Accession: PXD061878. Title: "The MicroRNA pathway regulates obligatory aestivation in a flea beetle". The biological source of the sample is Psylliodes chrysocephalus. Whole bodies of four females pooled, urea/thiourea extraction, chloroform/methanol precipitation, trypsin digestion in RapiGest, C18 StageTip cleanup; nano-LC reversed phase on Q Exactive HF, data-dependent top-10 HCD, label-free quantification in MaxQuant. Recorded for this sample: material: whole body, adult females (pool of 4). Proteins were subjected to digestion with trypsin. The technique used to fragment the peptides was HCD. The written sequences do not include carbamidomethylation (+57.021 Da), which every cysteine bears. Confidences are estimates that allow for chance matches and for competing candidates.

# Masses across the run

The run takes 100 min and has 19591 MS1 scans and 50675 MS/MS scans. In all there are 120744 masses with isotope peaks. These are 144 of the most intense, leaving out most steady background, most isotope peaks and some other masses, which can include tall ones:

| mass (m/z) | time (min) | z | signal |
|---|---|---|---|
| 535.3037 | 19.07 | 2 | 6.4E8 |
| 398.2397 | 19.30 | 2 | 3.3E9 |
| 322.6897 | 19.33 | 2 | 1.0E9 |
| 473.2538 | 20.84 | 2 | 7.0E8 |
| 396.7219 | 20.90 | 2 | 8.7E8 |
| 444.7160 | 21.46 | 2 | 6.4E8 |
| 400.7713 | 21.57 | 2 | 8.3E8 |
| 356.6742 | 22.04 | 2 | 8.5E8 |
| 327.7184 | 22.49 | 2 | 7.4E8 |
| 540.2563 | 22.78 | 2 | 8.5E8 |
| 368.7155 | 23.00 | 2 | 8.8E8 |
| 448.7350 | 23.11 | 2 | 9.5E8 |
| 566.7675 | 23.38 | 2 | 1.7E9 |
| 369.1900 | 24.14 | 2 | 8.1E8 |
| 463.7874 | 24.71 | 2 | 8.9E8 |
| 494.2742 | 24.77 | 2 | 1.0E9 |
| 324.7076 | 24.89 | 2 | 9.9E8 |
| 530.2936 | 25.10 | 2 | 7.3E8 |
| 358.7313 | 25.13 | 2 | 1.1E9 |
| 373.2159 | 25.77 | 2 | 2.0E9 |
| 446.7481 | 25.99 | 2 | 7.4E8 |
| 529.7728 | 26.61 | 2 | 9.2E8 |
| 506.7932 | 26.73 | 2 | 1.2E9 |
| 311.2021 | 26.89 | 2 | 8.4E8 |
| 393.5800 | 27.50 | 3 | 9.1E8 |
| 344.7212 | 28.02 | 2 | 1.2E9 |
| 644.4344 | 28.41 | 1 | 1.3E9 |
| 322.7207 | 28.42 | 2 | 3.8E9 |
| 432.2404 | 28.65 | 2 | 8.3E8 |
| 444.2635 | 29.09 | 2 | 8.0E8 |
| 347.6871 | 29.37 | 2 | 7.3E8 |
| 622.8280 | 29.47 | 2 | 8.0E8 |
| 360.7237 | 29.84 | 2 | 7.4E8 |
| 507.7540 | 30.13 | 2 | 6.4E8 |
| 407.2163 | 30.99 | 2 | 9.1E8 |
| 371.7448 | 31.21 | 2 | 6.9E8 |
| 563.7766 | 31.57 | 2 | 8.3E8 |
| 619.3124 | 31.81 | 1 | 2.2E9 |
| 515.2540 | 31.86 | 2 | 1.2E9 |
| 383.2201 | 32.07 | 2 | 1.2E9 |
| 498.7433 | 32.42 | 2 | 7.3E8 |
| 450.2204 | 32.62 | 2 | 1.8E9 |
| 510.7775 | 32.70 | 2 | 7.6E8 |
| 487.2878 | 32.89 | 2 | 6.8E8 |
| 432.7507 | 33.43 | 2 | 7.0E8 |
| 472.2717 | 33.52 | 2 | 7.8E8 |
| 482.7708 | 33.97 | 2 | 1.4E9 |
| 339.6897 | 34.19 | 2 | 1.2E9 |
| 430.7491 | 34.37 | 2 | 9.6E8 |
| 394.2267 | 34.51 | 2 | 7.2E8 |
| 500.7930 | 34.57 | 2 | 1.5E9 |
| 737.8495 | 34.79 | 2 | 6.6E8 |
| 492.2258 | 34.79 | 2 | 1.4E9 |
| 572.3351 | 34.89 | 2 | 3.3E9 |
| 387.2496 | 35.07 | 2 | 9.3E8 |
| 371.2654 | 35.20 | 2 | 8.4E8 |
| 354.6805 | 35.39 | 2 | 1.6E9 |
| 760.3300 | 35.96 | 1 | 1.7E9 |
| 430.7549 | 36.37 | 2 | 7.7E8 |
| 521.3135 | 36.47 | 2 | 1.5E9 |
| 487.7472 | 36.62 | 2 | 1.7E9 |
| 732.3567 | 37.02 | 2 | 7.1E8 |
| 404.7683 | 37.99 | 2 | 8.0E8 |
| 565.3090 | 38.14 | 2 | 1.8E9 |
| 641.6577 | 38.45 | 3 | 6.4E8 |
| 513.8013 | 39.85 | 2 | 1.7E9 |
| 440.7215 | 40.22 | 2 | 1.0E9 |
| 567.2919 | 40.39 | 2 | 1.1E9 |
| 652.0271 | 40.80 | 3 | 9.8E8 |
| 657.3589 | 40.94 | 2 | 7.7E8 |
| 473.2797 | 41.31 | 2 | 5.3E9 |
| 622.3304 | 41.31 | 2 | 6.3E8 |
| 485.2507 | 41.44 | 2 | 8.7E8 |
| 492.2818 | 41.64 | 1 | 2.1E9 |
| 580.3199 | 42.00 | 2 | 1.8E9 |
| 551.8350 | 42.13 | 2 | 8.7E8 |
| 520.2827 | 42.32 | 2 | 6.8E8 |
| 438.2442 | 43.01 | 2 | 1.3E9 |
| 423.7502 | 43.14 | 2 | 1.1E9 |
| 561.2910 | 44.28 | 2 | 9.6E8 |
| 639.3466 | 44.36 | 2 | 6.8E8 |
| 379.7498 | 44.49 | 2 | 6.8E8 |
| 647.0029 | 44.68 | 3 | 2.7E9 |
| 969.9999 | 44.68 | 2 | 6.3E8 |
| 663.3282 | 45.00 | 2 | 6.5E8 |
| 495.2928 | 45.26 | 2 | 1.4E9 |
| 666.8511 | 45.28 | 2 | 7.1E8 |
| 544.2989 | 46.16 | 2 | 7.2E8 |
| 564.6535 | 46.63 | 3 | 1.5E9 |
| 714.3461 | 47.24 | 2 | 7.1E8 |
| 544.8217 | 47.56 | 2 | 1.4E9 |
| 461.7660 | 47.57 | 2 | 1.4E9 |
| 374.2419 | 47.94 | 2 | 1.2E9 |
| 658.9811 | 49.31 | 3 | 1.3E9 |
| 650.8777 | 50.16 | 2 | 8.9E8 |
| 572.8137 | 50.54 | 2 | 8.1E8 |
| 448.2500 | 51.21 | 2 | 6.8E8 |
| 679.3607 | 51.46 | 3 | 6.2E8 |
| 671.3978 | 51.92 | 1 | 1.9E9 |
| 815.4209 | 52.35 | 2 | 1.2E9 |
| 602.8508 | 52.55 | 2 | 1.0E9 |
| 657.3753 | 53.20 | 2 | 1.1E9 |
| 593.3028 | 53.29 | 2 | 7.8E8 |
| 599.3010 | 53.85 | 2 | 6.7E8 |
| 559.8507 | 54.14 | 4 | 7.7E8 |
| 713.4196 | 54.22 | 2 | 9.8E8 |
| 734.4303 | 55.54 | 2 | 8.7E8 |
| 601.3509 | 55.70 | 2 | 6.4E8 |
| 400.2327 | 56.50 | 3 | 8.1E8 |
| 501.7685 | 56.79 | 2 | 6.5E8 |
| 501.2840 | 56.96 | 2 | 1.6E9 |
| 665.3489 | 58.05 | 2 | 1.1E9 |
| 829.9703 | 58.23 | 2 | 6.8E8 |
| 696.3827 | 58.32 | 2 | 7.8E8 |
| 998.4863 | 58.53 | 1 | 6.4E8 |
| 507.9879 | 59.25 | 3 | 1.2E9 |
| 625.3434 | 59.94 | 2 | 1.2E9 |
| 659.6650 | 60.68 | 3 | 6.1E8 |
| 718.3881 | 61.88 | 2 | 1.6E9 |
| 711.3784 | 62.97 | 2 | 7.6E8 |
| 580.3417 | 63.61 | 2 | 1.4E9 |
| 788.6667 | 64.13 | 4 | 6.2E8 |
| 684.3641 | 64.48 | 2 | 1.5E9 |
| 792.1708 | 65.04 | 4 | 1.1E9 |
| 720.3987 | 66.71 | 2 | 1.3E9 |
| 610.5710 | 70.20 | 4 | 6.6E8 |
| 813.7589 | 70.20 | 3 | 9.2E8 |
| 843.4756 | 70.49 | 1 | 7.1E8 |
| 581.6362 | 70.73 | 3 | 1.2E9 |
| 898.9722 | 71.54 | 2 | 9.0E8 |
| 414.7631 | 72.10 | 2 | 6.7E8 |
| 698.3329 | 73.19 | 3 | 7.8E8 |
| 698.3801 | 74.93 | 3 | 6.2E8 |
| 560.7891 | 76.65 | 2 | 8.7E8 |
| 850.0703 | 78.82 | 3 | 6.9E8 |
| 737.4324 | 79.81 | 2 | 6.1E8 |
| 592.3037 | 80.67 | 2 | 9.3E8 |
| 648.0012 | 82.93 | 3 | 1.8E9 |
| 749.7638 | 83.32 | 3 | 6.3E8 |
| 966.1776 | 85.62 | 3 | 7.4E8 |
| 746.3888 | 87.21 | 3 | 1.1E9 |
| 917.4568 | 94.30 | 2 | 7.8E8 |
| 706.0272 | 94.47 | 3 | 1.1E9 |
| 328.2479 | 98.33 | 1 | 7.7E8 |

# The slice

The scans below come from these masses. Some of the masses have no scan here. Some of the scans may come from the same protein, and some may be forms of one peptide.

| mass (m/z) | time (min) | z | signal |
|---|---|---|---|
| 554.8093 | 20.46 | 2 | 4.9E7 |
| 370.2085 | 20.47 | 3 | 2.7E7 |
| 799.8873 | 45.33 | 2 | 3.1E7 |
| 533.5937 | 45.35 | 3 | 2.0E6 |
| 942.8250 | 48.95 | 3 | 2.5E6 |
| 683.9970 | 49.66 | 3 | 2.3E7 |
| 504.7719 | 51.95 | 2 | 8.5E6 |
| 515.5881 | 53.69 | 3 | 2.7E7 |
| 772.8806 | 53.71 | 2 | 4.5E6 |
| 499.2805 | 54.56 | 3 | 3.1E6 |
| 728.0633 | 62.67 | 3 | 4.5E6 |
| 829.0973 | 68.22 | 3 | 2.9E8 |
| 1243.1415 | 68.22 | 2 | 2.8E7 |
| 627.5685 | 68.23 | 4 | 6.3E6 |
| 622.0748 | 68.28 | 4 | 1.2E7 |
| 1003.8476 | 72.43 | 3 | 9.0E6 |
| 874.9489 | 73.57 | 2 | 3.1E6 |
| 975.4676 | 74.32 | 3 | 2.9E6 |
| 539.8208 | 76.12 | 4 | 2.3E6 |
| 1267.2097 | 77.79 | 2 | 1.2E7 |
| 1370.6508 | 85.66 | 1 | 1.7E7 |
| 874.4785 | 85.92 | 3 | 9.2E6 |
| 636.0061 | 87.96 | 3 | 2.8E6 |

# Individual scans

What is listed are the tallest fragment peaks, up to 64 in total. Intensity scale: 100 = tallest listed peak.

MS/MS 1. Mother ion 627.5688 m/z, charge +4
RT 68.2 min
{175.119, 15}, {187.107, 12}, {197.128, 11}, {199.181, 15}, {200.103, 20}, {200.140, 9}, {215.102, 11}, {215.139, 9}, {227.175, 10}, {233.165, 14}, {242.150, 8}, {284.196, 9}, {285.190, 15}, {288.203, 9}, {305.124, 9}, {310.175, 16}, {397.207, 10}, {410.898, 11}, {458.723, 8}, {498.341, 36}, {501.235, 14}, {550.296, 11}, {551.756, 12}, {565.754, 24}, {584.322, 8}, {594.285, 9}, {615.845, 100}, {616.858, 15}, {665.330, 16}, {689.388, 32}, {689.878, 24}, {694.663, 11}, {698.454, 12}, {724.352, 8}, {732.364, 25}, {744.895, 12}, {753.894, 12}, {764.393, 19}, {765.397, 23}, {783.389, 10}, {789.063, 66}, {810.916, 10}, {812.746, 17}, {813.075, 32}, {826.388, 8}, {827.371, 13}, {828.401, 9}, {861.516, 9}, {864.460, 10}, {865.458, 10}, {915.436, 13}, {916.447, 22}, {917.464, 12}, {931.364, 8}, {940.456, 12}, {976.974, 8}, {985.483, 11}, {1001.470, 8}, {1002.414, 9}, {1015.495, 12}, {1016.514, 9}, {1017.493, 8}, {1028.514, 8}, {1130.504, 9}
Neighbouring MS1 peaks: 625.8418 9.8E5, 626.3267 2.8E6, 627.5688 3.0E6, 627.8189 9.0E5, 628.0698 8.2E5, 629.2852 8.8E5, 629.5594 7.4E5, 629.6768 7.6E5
Identified fragments: b3 = 200.103; int(AGL) = 242.150; int(GLL) = 284.196; y2 = 310.175; y3 = 397.207; y11³⁺ = 410.898; y11²⁺ = 615.845; y12²⁺ = 689.388; y17³⁺ = 694.663; b7 = 724.352; y18³⁺ = 732.364; y13-H2O²⁺ = 744.895; y13²⁺ = 753.894; y20³⁺ = 789.063; y14²⁺ = 810.916; y21³⁺ = 812.746; y21³⁺ isotope = 813.075; b9 = 1001.470; b10 = 1130.504
Interpretation: AAGLLEFYNEFPERPAVIASYK, carrying a sodium ion in place of a proton (+21.982 Da) at an undetermined site
Assignment confidence: fairly high

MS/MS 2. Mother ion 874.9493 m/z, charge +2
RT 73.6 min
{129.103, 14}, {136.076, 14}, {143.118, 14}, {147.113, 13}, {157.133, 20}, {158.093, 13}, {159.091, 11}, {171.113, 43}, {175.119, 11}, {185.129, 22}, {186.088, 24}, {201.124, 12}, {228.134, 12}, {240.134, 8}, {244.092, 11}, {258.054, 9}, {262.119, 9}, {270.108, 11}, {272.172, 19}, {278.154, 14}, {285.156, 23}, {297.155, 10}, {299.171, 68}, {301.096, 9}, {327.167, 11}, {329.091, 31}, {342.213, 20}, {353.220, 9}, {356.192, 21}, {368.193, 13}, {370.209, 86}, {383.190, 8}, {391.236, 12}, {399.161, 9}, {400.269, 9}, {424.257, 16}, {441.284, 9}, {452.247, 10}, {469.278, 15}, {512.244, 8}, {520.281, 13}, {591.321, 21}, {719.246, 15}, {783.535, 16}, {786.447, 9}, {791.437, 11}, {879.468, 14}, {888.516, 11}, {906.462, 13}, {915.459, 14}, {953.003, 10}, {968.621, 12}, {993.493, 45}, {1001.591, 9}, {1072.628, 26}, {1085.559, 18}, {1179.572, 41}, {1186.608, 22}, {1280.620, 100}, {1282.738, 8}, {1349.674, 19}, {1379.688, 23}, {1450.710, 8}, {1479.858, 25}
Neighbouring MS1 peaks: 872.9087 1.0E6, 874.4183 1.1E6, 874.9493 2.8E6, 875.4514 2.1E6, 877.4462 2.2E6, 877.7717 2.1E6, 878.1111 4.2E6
Identified fragments: y1-H2O = 129.103; int(AV-CO) = 143.118; y1 = 147.113; a2 = 157.133; int(NA-CO) = 158.093; imm. W = 159.091; int(AV) = 171.113; b2 = 185.129; int(NA) = 186.088; int(VT) = 201.124; int(LN) = 228.134; y2 = 278.154; int(NAV) = 285.156; b3 = 299.171; a4 = 342.213; b4 = 370.209; y3 = 391.236; a5 = 441.284; b5-NH3 = 452.247; b5 = 469.278; y4 = 520.281; y5 = 591.321; y7 = 791.437; y8 = 906.462; y9 = 993.493; y10 = 1179.572; y11 = 1280.620; y12 = 1379.688
Interpretation: ALNAVTWSDTVAEIMK
Assignment confidence: high

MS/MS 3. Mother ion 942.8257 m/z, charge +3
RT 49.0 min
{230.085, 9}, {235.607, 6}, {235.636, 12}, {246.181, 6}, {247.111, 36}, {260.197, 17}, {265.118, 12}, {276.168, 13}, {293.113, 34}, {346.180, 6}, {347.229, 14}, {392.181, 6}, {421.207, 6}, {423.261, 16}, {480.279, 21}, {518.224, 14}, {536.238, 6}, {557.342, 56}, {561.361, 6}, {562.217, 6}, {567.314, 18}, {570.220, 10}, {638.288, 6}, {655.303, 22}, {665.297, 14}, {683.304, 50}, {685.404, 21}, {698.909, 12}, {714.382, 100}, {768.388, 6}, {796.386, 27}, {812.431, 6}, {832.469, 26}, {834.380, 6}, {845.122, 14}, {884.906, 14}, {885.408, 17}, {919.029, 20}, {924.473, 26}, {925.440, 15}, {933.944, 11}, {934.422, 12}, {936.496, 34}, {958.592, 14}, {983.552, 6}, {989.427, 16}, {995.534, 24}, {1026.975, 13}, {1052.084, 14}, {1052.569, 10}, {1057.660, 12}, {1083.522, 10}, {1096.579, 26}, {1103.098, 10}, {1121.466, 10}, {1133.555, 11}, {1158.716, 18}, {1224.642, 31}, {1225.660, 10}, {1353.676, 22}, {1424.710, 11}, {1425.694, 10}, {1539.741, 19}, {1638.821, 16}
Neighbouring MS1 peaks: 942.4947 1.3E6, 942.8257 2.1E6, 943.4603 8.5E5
Identified fragments: y2 = 246.181; a2 = 265.118; b2 = 293.113; y3 = 347.229; b3 = 392.181; y5 = 561.361; y13²⁺ = 698.909; b14²⁺ = 834.380; y23³⁺ = 845.122; b15²⁺ = 884.906; b15²⁺ isotope = 885.408; y17²⁺ = 919.029; b16-H2O²⁺ = 925.440; precursor-H2O³⁺ = 936.496; y9 = 958.592; y18²⁺ = 983.552; b8 = 989.427; b18²⁺ = 1026.975; y19²⁺ = 1052.084; y10 = 1057.660; b19²⁺ = 1083.522; y11 = 1158.716
Interpretation: YEVTETHEPTIETHTVNAIVTITVK with an M+1 precursor
Assignment confidence: high

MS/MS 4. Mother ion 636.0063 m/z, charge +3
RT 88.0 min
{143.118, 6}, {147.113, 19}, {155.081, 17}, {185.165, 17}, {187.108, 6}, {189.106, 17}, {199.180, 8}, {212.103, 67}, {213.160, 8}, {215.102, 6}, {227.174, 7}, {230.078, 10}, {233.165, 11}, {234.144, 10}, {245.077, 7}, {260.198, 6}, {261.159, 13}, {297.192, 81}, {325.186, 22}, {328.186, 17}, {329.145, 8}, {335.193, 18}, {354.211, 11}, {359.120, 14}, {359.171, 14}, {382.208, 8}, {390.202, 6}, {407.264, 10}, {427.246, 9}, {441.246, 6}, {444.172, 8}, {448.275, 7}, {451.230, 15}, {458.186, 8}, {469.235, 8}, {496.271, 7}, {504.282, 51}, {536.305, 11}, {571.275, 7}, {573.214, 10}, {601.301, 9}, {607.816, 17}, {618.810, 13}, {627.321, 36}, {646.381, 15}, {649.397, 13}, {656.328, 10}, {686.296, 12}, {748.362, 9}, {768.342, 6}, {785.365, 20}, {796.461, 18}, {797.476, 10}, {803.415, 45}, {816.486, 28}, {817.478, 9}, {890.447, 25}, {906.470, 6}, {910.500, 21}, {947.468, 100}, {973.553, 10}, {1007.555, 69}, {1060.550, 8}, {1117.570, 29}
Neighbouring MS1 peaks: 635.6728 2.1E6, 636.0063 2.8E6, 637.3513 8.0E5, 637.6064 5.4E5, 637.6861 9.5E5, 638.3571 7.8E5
Identified fragments: y1 = 147.113; a2 = 185.165; b2 = 213.160; y2 = 260.198; int(IPN) = 325.186; b3 = 328.186; int(DVN) = 329.145; int(NDE) = 359.120; int(PNF) = 359.171; int(FLE) = 390.202; y3 = 407.264; int(DVND) = 444.172; int(VNDE) = 458.186; y8²⁺ = 504.282; y4 = 536.305; int(PNFLE) = 601.301; y5 = 649.397; b6 = 656.328; int(PNFLEF) = 748.362; b7-NH3 = 768.342; b7 = 785.365; y6 = 796.461; y7 = 910.500; y8 = 1007.555
Interpretation: VLDVNDEIPNFLEFLK with an M+1 precursor
Assignment confidence: high

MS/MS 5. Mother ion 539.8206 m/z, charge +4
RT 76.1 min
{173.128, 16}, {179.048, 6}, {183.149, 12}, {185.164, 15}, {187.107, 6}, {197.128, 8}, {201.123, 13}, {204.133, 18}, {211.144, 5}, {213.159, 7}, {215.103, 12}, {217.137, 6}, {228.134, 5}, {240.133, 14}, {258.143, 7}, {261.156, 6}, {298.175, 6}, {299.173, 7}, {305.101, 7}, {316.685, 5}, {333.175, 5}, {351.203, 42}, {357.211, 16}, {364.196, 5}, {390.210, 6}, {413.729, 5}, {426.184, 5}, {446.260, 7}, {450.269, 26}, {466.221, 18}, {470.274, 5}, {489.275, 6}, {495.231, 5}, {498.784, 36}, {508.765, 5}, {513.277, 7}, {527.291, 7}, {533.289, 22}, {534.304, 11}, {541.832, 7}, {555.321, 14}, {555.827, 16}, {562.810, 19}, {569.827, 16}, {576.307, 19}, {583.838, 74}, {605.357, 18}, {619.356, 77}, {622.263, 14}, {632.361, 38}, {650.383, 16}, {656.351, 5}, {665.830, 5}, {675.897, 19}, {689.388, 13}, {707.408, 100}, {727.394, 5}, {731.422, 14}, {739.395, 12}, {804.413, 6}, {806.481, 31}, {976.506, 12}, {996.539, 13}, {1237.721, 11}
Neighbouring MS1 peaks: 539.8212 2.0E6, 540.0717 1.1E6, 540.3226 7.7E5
Identified fragments: int(SI-CO) = 173.128; int(LV-CO) = 185.164; y2-NH3 = 187.107; int(SI) = 201.123; y2 = 204.133; int(LV) = 213.159; int(GIG) = 228.134; int(GSI-H2O) = 240.133; int(GSI) = 258.143; int(GIGA) = 299.173; y3 = 351.203; int(LVGS) = 357.211; b6²⁺ = 364.196; b7²⁺ = 413.729; y4 = 450.269; b8²⁺ = 470.274; b9²⁺ = 498.784; b10²⁺ = 555.321; b10²⁺ isotope = 555.827; b11²⁺ = 583.838; b12²⁺ = 619.356; y6 = 650.383; b13²⁺ = 675.897; y7-H2O = 689.388; y7 = 707.408; b6 = 727.394; y8 = 806.481; b12 = 1237.721
Interpretation: KYNAHLVLGIGALVGSIVFGK
Assignment confidence: high

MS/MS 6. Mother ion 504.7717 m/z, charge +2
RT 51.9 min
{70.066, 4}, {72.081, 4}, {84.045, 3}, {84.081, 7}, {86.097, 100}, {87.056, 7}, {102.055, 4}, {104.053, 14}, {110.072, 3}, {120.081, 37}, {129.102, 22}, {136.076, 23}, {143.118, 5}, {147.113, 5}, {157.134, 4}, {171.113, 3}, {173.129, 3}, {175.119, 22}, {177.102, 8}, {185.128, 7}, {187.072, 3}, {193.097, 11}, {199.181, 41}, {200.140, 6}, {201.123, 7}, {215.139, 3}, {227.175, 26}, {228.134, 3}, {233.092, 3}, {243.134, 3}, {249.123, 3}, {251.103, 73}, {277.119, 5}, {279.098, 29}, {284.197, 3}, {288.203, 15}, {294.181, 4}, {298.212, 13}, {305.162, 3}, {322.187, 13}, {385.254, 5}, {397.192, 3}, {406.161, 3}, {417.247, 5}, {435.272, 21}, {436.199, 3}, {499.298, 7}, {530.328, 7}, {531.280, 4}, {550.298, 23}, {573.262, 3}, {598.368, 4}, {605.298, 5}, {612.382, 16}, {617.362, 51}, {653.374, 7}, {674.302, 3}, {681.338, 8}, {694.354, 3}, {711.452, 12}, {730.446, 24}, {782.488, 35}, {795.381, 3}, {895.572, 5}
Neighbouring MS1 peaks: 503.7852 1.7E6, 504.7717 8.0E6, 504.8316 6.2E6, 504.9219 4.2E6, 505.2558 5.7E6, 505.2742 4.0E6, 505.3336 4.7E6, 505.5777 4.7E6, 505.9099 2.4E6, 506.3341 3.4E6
Identified fragments: imm. E-H2O = 84.045; imm. L/I = 86.097; imm. E = 102.055; imm. Y = 136.076; int(IS-CO) = 173.129; y1 = 175.119; int(IS) = 201.123; int(LE-CO) = 215.139; int(LE) = 243.134; a2 = 251.103; b2 = 279.098; y2 = 288.203; y3 = 417.247; y4 = 530.328; y5 = 617.362; y6 = 730.446
Interpretation: DYISLELR
Assignment confidence: high
Further peaks fit a co-eluting peptide: ILAVLNPLR, charge 2, m/z 504.83; its peaks: b2 = 227.175; b3 = 298.212; y3 = 385.254; y4 = 499.298; y5 = 612.382; y6 = 711.452; y7 = 782.488; y8 = 895.572

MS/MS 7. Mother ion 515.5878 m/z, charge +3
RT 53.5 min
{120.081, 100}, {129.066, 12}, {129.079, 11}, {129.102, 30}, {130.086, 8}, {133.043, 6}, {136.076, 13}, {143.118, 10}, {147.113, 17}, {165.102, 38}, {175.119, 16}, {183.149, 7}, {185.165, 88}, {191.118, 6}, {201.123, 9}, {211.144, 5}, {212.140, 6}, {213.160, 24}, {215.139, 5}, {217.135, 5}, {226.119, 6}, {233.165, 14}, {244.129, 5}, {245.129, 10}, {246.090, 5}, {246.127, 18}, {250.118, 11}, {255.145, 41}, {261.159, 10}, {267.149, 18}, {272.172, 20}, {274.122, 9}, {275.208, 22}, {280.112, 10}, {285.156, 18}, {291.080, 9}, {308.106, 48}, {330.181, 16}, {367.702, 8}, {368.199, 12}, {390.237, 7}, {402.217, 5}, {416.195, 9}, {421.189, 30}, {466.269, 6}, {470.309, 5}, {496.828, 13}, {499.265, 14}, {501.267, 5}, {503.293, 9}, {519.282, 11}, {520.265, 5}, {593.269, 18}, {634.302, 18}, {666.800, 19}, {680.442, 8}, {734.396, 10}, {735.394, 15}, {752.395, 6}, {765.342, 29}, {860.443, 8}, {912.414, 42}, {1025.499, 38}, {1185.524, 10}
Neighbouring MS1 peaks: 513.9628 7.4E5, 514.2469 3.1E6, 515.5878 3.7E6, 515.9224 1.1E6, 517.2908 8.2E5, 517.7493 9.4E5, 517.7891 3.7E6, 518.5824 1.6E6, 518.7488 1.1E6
Identified fragments: imm. F = 120.081; y1-H2O = 129.102; y1-NH3 = 130.086; imm. C(cam) = 133.043; y1 = 147.113; a2 = 185.165; b2 = 213.160; int(IF-CO) = 233.165; int(DK) = 244.129; int(CL-CO) = 246.127; int(IF) = 261.159; int(CL) = 274.122; y2 = 275.208; int(FC-CO) = 280.112; int(FC) = 308.106; y3 = 390.237; int(IFC) = 421.189; y4-H2O = 501.267; y4 = 519.282; b4 = 520.265; y9²⁺ = 593.269; y5 = 634.302; y10²⁺ = 666.800; y6 = 765.342; y7 = 912.414; y8 = 1025.499; y9 = 1185.524
Interpretation: VIFCLFMDEDKK
Assignment confidence: high

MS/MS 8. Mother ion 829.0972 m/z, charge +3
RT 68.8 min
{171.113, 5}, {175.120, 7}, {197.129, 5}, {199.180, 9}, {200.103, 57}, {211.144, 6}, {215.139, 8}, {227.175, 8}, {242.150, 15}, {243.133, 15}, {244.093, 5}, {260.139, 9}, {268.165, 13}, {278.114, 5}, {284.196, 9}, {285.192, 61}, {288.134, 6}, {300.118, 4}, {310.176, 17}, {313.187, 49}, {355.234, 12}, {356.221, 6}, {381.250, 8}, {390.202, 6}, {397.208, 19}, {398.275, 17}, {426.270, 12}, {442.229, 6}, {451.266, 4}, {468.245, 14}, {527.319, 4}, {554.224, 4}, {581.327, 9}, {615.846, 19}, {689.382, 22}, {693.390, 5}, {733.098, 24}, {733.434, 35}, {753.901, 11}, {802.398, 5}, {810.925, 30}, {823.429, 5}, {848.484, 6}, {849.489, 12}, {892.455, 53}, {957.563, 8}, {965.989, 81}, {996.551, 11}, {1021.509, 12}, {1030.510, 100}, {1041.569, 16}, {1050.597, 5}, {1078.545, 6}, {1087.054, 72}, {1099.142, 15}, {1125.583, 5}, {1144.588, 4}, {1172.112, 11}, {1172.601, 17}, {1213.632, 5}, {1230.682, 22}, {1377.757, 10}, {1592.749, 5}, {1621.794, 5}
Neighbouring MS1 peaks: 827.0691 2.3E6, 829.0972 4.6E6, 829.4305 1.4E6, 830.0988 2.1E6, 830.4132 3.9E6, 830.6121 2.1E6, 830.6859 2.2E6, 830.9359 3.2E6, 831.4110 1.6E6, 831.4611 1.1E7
Relative to scan 1, the neutral mass is about 21.98 Da lighter. Shared peaks include that scan's b3, y2, y3, y11²⁺, y12²⁺, y13²⁺ and y14²⁺.
Identified fragments: int(GL) = 171.113; int(LL-CO) = 199.180; b3 = 200.103; int(LE-CO) = 215.139; int(LL) = 227.175; int(AGL) = 242.150; int(LE) = 243.133; int(NE) = 244.093; int(PAV) = 268.165; int(YN) = 278.114; int(GLL) = 284.196; a4 = 285.192; y2 = 310.176; b4 = 313.187; int(AGLL) = 355.234; int(PAVI) = 381.250; int(LEF) = 390.202; y3 = 397.208; a5 = 398.275; b5 = 426.270; y4 = 468.245; int(EFYN) = 554.224; y5 = 581.327; y11²⁺ = 615.846; y12²⁺ = 689.382; y13²⁺ = 753.901; y14²⁺ = 810.925; precursor-NH3³⁺ = 823.429; y8 = 848.484; y15²⁺ = 892.455; y16²⁺ = 965.989; y17-H2O²⁺ = 1021.509; y17²⁺ = 1030.510; y18-NH3²⁺ = 1078.545; y18²⁺ = 1087.054; y20²⁺ = 1172.112; y11 = 1230.682; y12 = 1377.757
Interpretation: AAGLLEFYNEFPERPAVIASYK
Assignment confidence: high

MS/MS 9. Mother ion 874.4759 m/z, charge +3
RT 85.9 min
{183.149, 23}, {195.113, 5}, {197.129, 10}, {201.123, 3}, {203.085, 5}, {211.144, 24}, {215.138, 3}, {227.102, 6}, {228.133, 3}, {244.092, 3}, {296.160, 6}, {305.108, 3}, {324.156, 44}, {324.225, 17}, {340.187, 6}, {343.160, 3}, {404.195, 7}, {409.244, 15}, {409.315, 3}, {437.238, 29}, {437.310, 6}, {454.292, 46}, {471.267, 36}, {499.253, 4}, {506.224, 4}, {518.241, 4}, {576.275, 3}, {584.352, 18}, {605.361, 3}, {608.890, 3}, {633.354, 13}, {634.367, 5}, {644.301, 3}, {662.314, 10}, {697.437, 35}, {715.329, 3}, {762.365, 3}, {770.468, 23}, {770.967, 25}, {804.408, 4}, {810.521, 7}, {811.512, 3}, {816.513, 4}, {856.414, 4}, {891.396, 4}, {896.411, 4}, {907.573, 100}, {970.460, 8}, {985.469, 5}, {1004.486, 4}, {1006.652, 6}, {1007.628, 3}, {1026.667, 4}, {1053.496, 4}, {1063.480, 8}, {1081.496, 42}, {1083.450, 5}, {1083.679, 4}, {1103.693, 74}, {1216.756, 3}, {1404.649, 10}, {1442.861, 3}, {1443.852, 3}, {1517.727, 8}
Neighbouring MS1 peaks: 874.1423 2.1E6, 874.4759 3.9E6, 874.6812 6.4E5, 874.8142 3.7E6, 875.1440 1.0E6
Identified fragments: none made
Interpretation: unidentified

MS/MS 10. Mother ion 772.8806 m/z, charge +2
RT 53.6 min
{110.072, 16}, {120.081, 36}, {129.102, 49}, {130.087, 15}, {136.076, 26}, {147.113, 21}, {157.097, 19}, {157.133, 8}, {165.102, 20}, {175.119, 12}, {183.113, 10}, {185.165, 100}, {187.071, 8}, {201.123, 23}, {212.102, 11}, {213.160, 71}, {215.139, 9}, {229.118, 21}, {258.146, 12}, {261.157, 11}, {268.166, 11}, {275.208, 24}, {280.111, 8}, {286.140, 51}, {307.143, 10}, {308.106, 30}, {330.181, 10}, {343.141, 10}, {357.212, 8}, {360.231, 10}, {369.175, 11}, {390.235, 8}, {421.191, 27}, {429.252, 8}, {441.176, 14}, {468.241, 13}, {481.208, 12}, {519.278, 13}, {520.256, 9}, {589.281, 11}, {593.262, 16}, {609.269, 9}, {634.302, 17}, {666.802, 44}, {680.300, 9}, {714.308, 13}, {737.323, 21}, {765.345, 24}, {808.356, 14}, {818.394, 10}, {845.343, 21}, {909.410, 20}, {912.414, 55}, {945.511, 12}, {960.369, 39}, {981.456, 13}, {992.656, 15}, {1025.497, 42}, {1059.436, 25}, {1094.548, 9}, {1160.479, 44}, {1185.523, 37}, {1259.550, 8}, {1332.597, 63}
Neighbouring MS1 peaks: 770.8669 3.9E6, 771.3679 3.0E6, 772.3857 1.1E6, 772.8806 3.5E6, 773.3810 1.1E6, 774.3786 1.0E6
The same neutral mass as scan 7, in a different charge state and at about the same time. The peaks in common include scan 7's y4, y5, y6, y7, y8, y9, y9²⁺ and y10²⁺.
Identified fragments: imm. F = 120.081; y1-H2O = 129.102; y1-NH3 = 130.087; y1 = 147.113; a2 = 185.165; b2 = 213.160; y2 = 275.208; int(FC-CO) = 280.111; int(FC) = 308.106; b3 = 360.231; y3 = 390.235; int(IFC) = 421.191; y4 = 519.278; b4 = 520.256; y9²⁺ = 593.262; y5 = 634.302; y10²⁺ = 666.802; y6 = 765.345; y7 = 912.414; y8 = 1025.497; y9 = 1185.523; y10 = 1332.597
Interpretation: VIFCLFMDEDKK
Assignment confidence: high

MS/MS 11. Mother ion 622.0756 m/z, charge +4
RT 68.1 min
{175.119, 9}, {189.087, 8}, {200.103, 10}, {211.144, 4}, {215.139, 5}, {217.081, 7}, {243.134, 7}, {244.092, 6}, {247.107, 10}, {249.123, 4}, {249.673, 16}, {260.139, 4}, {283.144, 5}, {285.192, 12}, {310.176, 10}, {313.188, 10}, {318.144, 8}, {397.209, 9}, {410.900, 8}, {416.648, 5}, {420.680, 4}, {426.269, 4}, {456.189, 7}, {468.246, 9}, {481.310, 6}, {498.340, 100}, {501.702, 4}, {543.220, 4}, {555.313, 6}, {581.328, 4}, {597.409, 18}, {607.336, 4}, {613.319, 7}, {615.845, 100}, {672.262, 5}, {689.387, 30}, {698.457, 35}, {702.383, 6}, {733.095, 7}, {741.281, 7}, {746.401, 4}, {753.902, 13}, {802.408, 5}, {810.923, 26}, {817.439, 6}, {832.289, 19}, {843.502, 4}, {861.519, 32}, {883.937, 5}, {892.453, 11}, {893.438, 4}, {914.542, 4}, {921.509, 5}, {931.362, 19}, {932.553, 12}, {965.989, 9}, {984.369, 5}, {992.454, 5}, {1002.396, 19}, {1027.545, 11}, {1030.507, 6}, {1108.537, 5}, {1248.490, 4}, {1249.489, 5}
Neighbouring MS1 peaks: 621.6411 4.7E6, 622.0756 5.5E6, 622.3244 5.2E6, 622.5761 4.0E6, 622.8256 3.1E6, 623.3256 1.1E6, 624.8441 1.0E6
The same neutral mass as scan 8, in a different charge state. Recurring here: scan 8's y5, y11²⁺, y12²⁺, y13²⁺, y14²⁺, y15²⁺, y16²⁺ and y17²⁺.
Identified fragments: b3 = 200.103; a4 = 285.192; y2 = 310.176; b4 = 313.188; y3 = 397.209; y11³⁺ = 410.900; b5 = 426.269; y4 = 468.246; b6 = 555.313; y5 = 581.328; y11-NH3²⁺ = 607.336; y11²⁺ = 615.845; y12²⁺ = 689.387; b7 = 702.383; y13²⁺ = 753.902; y14-NH3²⁺ = 802.408; y14²⁺ = 810.923; y15-NH3²⁺ = 883.937; y15²⁺ = 892.453; y16²⁺ = 965.989; y17²⁺ = 1030.507; b10 = 1108.537
Interpretation: AAGLLEFYNEFPERPAVIASYK
Assignment confidence: high
Further peaks fit a co-eluting peptide: SPGWDECVAYTVPLIR, charge 3, m/z 621.64; its peaks: y1 = 175.119; y4 = 498.340; b5 = 543.220; y5 = 597.409; b6 = 672.262; y6 = 698.457; b7 = 832.289; y7 = 861.519; b8 = 931.362; y8 = 932.553; b9 = 1002.396

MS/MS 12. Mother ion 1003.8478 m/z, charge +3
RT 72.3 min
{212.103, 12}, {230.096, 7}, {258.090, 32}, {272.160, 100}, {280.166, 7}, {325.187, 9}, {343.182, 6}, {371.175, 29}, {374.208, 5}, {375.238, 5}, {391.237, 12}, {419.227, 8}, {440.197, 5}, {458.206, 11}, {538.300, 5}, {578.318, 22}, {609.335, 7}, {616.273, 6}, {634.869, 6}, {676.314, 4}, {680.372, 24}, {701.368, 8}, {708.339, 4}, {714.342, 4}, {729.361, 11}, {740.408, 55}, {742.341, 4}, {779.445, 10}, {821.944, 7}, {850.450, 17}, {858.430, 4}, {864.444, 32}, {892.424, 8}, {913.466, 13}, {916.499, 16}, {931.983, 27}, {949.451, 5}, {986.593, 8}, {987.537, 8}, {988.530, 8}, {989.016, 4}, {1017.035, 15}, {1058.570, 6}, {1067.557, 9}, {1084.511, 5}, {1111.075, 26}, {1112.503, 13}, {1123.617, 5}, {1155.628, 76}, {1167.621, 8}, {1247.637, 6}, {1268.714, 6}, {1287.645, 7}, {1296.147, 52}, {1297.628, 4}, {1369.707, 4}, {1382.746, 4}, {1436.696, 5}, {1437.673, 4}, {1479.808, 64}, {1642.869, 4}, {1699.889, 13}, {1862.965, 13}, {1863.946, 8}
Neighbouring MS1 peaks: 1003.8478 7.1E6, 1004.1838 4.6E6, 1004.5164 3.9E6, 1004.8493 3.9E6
Identified fragments: int(PN) = 212.103; int(PC-CO) = 230.096; int(PC) = 258.090; b3 = 272.160; int(PNL) = 325.187; int(PCI) = 371.175; y3 = 375.238; a4 = 391.237; b4 = 419.227; int(PCIS) = 458.206; y4 = 538.300; y11²⁺ = 578.318; y5 = 609.335; int(PCISTG) = 616.273; b6 = 676.314; y6 = 680.372; y14²⁺ = 740.408; y7 = 779.445; y15²⁺ = 821.944; y16²⁺ = 850.450; b8-H2O = 858.430; y25³⁺ = 913.466; y8 = 916.499; y17²⁺ = 931.983; y9 = 987.537; y18²⁺ = 988.530; y19²⁺ = 1017.035; y10 = 1058.570; y20²⁺ = 1067.557; y21²⁺ = 1111.075; y11 = 1155.628; y22²⁺ = 1167.621; y23²⁺ = 1247.637; y12 = 1268.714; y24-NH3²⁺ = 1287.645; y24²⁺ = 1296.147; y25²⁺ = 1369.707; y13 = 1382.746; y14 = 1479.808; y15 = 1642.869; y16 = 1699.889; y17 = 1862.965
Interpretation: SIAFPCISTGIYGYPNLPAAHVAAYTVR
Assignment confidence: high

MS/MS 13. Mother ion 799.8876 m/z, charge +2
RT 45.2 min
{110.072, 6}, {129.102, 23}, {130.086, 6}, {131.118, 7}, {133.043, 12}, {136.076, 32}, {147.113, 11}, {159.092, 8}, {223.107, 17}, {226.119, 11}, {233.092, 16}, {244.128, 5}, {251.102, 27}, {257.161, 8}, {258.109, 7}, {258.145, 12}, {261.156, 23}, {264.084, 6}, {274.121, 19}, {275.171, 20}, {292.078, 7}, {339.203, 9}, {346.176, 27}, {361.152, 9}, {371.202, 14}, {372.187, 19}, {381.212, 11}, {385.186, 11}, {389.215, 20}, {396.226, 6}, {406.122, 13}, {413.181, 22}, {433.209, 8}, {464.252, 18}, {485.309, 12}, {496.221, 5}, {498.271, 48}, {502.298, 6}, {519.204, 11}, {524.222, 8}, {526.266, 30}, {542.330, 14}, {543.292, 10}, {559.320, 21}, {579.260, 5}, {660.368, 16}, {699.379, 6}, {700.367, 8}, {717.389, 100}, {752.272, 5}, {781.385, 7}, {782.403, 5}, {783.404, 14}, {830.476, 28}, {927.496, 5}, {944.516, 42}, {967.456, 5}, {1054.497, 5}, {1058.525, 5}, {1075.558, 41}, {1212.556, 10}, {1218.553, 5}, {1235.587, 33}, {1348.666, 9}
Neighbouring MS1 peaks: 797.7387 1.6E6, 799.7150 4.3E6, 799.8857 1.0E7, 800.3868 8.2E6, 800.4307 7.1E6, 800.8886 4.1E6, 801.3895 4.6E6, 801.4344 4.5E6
Identified fragments: y1-H2O = 129.102; y1-NH3 = 130.086; imm. C(cam) = 133.043; imm. Y = 136.076; y1 = 147.113; a2 = 223.107; b2-H2O = 233.092; y2-NH3 = 244.128; b2 = 251.102; y2 = 261.156; int(CM-CO) = 264.084; int(LC) = 274.121; int(CM) = 292.078; b3-H2O = 346.176; int(SLC) = 361.152; y3-H2O = 371.202; y3-NH3 = 372.187; y3 = 389.215; int(CMN) = 406.122; y9-NH3²⁺ = 464.252; a4 = 496.221; y4 = 502.298; int(LCMN) = 519.204; b4 = 524.222; y5 = 559.320; y6 = 660.368; y7-H2O = 699.379; y7-NH3 = 700.367; y7 = 717.389; b6-NH3 = 752.272; y8 = 830.476; y9-NH3 = 927.496; y9 = 944.516; y10-NH3 = 1058.525; y10 = 1075.558; y11-NH3 = 1218.553; y11 = 1235.587; y12 = 1348.666
Interpretation: YSLCMNIGTGIQNK
Assignment confidence: high

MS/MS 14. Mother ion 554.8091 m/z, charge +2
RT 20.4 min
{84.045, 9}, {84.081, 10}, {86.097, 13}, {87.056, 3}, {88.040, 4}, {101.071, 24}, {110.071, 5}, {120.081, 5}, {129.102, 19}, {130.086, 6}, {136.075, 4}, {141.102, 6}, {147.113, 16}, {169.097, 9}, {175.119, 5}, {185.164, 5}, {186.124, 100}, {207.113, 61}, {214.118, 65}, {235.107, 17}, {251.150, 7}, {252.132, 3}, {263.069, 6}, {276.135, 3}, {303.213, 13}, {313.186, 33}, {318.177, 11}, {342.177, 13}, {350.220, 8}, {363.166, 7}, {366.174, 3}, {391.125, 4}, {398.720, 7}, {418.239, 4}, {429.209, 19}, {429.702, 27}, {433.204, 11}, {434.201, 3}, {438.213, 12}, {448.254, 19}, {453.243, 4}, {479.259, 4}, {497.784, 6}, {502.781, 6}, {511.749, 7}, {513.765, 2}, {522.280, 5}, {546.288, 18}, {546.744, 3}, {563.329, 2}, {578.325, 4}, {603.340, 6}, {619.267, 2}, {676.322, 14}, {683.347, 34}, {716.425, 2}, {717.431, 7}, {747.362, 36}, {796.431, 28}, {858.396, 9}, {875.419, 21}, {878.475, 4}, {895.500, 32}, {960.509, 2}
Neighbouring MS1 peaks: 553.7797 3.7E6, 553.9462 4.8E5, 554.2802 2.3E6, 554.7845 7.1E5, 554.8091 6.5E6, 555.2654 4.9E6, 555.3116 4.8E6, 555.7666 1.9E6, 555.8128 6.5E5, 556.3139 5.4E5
Identified fragments: imm. K-NH3 = 84.081; imm. L/I = 86.097; a1 = 87.056; imm. D = 88.040; imm. H = 110.071; y1-H2O = 129.102; y1-NH3 = 130.086; y1 = 147.113; a2 = 186.124; b2 = 214.118; int(IH) = 251.150; b3 = 313.186; y3 = 318.177; y6²⁺ = 342.177; int(VIH) = 350.220; int(HLD) = 366.174; y7²⁺ = 398.720; y4 = 433.204; y8²⁺ = 448.254; int(IHLD) = 479.259; y9²⁺ = 497.784; y5 = 546.288; b5 = 563.329; y6 = 683.347; y7 = 796.431; y8-NH3 = 878.475; y8 = 895.500
Interpretation: NVVIHLDGNK
Assignment confidence: medium

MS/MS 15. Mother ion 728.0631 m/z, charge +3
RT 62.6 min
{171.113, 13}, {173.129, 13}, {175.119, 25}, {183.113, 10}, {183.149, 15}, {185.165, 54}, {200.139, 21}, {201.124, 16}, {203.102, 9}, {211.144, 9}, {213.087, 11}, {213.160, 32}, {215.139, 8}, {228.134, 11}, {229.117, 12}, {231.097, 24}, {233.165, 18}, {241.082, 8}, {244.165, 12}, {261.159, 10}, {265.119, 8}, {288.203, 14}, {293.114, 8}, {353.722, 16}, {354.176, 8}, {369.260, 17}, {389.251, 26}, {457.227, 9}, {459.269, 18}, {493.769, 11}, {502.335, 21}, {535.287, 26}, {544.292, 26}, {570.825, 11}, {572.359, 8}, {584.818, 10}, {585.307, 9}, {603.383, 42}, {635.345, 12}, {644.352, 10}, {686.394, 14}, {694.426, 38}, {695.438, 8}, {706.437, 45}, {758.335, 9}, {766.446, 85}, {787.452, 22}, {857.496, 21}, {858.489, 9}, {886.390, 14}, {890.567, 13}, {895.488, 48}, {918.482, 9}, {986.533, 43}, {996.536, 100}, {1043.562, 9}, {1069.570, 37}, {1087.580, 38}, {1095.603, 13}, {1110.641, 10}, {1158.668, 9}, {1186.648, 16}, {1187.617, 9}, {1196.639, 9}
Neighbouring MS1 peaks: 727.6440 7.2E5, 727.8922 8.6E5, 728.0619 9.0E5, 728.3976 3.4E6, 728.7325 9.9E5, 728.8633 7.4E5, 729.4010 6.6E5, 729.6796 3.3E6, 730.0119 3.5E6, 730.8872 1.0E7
Identified fragments: int(TV-CO) = 173.129; y1 = 175.119; int(TV-H2O) = 183.113; int(PL-CO) = 183.149; a2 = 185.165; int(TV) = 201.124; int(ET-CO) = 203.102; int(PL) = 211.144; int(ET-H2O) = 213.087; b2 = 213.160; int(TL) = 215.139; int(LD) = 229.117; int(ET) = 231.097; int(YT) = 265.119; y2 = 288.203; int(YE) = 293.114; b3 = 369.260; y3 = 389.251; b8²⁺ = 493.769; y4 = 502.335; b9-H2O²⁺ = 535.287; b9²⁺ = 544.292; b10-H2O²⁺ = 584.818; y5 = 603.383; b11-H2O²⁺ = 635.345; b11²⁺ = 644.352; b6 = 694.426; y6 = 766.446; b7 = 857.496; y7 = 895.488; b8 = 986.533; y8 = 996.536; b9-H2O = 1069.570; b9 = 1087.580; y9 = 1095.603; b10 = 1186.648
Interpretation: LVRPLDYETVTEYTLTIR
Assignment confidence: high

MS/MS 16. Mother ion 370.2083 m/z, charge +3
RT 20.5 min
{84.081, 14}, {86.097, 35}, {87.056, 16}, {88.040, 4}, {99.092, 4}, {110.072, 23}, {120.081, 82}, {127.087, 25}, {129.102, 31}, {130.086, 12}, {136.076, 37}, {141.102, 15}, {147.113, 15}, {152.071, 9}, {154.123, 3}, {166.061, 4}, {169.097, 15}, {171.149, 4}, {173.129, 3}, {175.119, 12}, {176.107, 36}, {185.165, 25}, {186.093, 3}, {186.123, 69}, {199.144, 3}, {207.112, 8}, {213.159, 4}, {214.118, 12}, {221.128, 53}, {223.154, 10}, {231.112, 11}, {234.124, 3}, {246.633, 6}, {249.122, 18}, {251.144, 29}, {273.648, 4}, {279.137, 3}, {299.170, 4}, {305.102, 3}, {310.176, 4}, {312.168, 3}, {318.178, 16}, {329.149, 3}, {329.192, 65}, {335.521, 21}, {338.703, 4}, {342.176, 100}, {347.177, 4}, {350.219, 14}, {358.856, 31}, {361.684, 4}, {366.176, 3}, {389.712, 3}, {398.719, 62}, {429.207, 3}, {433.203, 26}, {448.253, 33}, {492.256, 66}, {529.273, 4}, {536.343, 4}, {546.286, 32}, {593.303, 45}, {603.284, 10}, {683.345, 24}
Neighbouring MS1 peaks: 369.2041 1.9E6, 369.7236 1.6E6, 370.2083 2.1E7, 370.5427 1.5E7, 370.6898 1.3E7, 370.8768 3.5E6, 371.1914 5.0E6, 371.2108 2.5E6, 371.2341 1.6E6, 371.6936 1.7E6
Identified fragments: imm. K-NH3 = 84.081; imm. L/I = 86.097; a1 = 87.056; imm. D = 88.040; imm. H = 110.072; y1-H2O = 129.102; y1-NH3 = 130.086; y1 = 147.113; a2 = 186.123; b2 = 214.118; y5²⁺ = 273.648; y8³⁺ = 299.170; y3 = 318.178; y6²⁺ = 342.176; int(VIH) = 350.219; int(HLD) = 366.176; y7-H2O²⁺ = 389.712; y7²⁺ = 398.719; y4 = 433.203; y8²⁺ = 448.253; y5 = 546.286; y6 = 683.345
Interpretation: NVVIHLDGNK
Assignment confidence: medium

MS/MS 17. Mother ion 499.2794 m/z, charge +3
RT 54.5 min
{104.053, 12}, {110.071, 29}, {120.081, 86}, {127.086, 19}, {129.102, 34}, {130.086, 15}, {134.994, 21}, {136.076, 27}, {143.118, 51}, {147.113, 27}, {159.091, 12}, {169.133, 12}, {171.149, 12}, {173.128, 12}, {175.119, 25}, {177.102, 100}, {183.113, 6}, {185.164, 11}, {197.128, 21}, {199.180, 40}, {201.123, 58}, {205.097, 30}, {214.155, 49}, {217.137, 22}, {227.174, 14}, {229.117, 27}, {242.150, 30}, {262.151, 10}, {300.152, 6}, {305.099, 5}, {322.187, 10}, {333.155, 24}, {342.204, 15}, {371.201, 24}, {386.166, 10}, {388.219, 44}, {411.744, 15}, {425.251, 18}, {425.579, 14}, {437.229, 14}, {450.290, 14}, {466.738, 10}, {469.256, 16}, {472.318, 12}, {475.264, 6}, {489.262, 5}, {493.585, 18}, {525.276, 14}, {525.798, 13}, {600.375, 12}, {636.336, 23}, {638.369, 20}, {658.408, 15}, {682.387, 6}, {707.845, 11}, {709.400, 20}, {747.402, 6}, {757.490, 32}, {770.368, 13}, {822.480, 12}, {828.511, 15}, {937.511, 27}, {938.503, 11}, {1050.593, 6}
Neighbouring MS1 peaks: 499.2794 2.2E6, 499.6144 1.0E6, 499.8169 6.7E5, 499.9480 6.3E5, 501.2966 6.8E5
Identified fragments: imm. H = 110.071; imm. F = 120.081; y1-H2O = 129.102; y1-NH3 = 130.086; y1 = 147.113; a2 = 177.102; b2 = 205.097; int(DLA) = 300.152; int(AIH) = 322.187; b3 = 333.155; int(IID) = 342.204; y4 = 388.219; y8²⁺ = 411.744; y9²⁺ = 469.256; y5 = 525.276; y10²⁺ = 525.798; y6 = 638.369; y7 = 709.400; y8 = 822.480; y9 = 937.511; y10 = 1050.593
Interpretation: GFQIIDLAIHPSGK
Assignment confidence: high

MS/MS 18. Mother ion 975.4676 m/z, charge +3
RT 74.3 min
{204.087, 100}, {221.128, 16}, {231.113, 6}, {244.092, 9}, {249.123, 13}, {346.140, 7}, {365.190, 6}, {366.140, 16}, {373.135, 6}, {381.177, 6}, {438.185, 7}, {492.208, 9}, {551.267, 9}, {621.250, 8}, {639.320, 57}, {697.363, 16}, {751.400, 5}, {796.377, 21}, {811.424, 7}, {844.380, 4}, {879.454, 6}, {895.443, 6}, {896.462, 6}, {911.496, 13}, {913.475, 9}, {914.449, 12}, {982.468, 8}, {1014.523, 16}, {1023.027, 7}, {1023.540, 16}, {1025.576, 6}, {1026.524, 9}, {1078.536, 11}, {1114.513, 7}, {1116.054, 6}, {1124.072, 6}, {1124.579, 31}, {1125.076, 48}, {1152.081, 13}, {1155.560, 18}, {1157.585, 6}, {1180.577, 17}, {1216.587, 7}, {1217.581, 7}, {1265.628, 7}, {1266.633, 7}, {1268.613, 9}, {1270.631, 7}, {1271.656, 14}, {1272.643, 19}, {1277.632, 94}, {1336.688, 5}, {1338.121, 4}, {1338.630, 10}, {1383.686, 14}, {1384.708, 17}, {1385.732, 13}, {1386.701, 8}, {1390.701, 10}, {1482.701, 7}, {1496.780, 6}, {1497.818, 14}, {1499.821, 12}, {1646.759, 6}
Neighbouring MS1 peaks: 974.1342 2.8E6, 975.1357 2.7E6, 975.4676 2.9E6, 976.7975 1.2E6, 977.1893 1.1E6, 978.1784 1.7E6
Identified fragments: a2 = 221.128; b2-H2O = 231.113; b2 = 249.123; b3-H2O = 346.140; int(NHL) = 365.190; int(DQE) = 373.135; int(WNH) = 438.185; b4 = 492.208; b5 = 621.250; y12²⁺ = 639.320; y7 = 796.377; y8 = 895.443; y16²⁺ = 914.449; y9 = 982.468; y19²⁺ = 1078.536; y20²⁺ = 1152.081; y11 = 1180.577; y21²⁺ = 1216.587; y12 = 1277.632; y23²⁺ = 1338.121; y23²⁺ isotope = 1338.630; y13 = 1390.701; b13 = 1646.759
Interpretation: FTDQEFQSIWNHLPPTSVGFSGCIR with an M+1 precursor
Assignment confidence: high

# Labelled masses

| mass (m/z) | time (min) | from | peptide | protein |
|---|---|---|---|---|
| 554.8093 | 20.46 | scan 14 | NVVIHLDGNK (uncertain) | - |
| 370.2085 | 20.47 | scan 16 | NVVIHLDGNK (uncertain) | - |
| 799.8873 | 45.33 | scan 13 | YSLCMNIGTGIQNK | Uncharacterized protein (A0A9P0D1B3) |
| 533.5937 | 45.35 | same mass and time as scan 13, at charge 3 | YSLCMNIGTGIQNK | Uncharacterized protein (A0A9P0D1B3) |
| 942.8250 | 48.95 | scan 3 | YEVTETHEPTIETHTVNAIVTITVK with an M+1 precursor | DE-cadherin (A0A9P0GA18) |
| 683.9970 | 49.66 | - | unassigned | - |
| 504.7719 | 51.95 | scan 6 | DYISLELR | DE-cadherin (A0A9P0GA18) |
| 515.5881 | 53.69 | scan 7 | VIFCLFMDEDKK | Macro domain-containing protein (A0A9P0D0W4) |
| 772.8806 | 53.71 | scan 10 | VIFCLFMDEDKK | Macro domain-containing protein (A0A9P0D0W4) |
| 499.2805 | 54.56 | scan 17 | GFQIIDLAIHPSGK | P21-activated protein kinase-interacting protein 1-like (A0A9P0CH15) |
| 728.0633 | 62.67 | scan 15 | LVRPLDYETVTEYTLTIR | DE-cadherin (A0A9P0GA18) |
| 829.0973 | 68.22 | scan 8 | AAGLLEFYNEFPERPAVIASYK | Deltamethrin resistance protein prag01 domain-containing protein (A0A9P0CMH2) |
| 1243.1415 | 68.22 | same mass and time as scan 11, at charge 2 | AAGLLEFYNEFPERPAVIASYK | Deltamethrin resistance protein prag01 domain-containing protein (A0A9P0CMH2) |
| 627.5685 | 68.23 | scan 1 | AAGLLEFYNEFPERPAVIASYK, carrying a sodium ion in place of a proton (+21.982 Da) at an undetermined site | Deltamethrin resistance protein prag01 domain-containing protein (A0A9P0CMH2) |
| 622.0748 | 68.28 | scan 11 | AAGLLEFYNEFPERPAVIASYK | Deltamethrin resistance protein prag01 domain-containing protein (A0A9P0CMH2) |
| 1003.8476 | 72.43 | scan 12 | SIAFPCISTGIYGYPNLPAAHVAAYTVR | Macro domain-containing protein (A0A9P0D0W4) |
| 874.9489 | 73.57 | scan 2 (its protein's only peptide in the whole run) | ALNAVTWSDTVAEIMK | COP9 signalosome complex subunit 8 (A0A9P0GLM5) (rests on one peptide) |
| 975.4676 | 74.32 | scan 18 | FTDQEFQSIWNHLPPTSVGFSGCIR with an M+1 precursor | DE-cadherin (A0A9P0GA18) |
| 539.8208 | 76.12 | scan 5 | KYNAHLVLGIGALVGSIVFGK | Deltamethrin resistance protein prag01 domain-containing protein (A0A9P0CMH2) |
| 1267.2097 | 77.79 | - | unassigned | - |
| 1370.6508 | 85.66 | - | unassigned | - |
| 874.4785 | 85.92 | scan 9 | unassigned | - |
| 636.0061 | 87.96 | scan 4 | VLDVNDEIPNFLEFLK with an M+1 precursor | DE-cadherin (A0A9P0GA18) |

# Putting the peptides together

- Scans 1, 5, 8 and 11: 2 peptides of Deltamethrin resistance protein prag01 domain-containing protein (PSYICH_LOCUS4115, A0A9P0CMH2). These scans cover residues 54-96 of its 96 residues.
- Scans 3, 4, 6, 15 and 18: 5 peptides of DE-cadherin (PSYICH_LOCUS4514, A0A9P0GA18). These scans cover residues 343-360, 377-392, 885-909, 1152-1159 and 1240-1264 of its 1472 residues.
- Scans 7, 10 and 12: 2 peptides of Macro domain-containing protein (PSYICH_LOCUS12972, A0A9P0D0W4). These scans cover residues 168-195 and 208-219 of its 232 residues.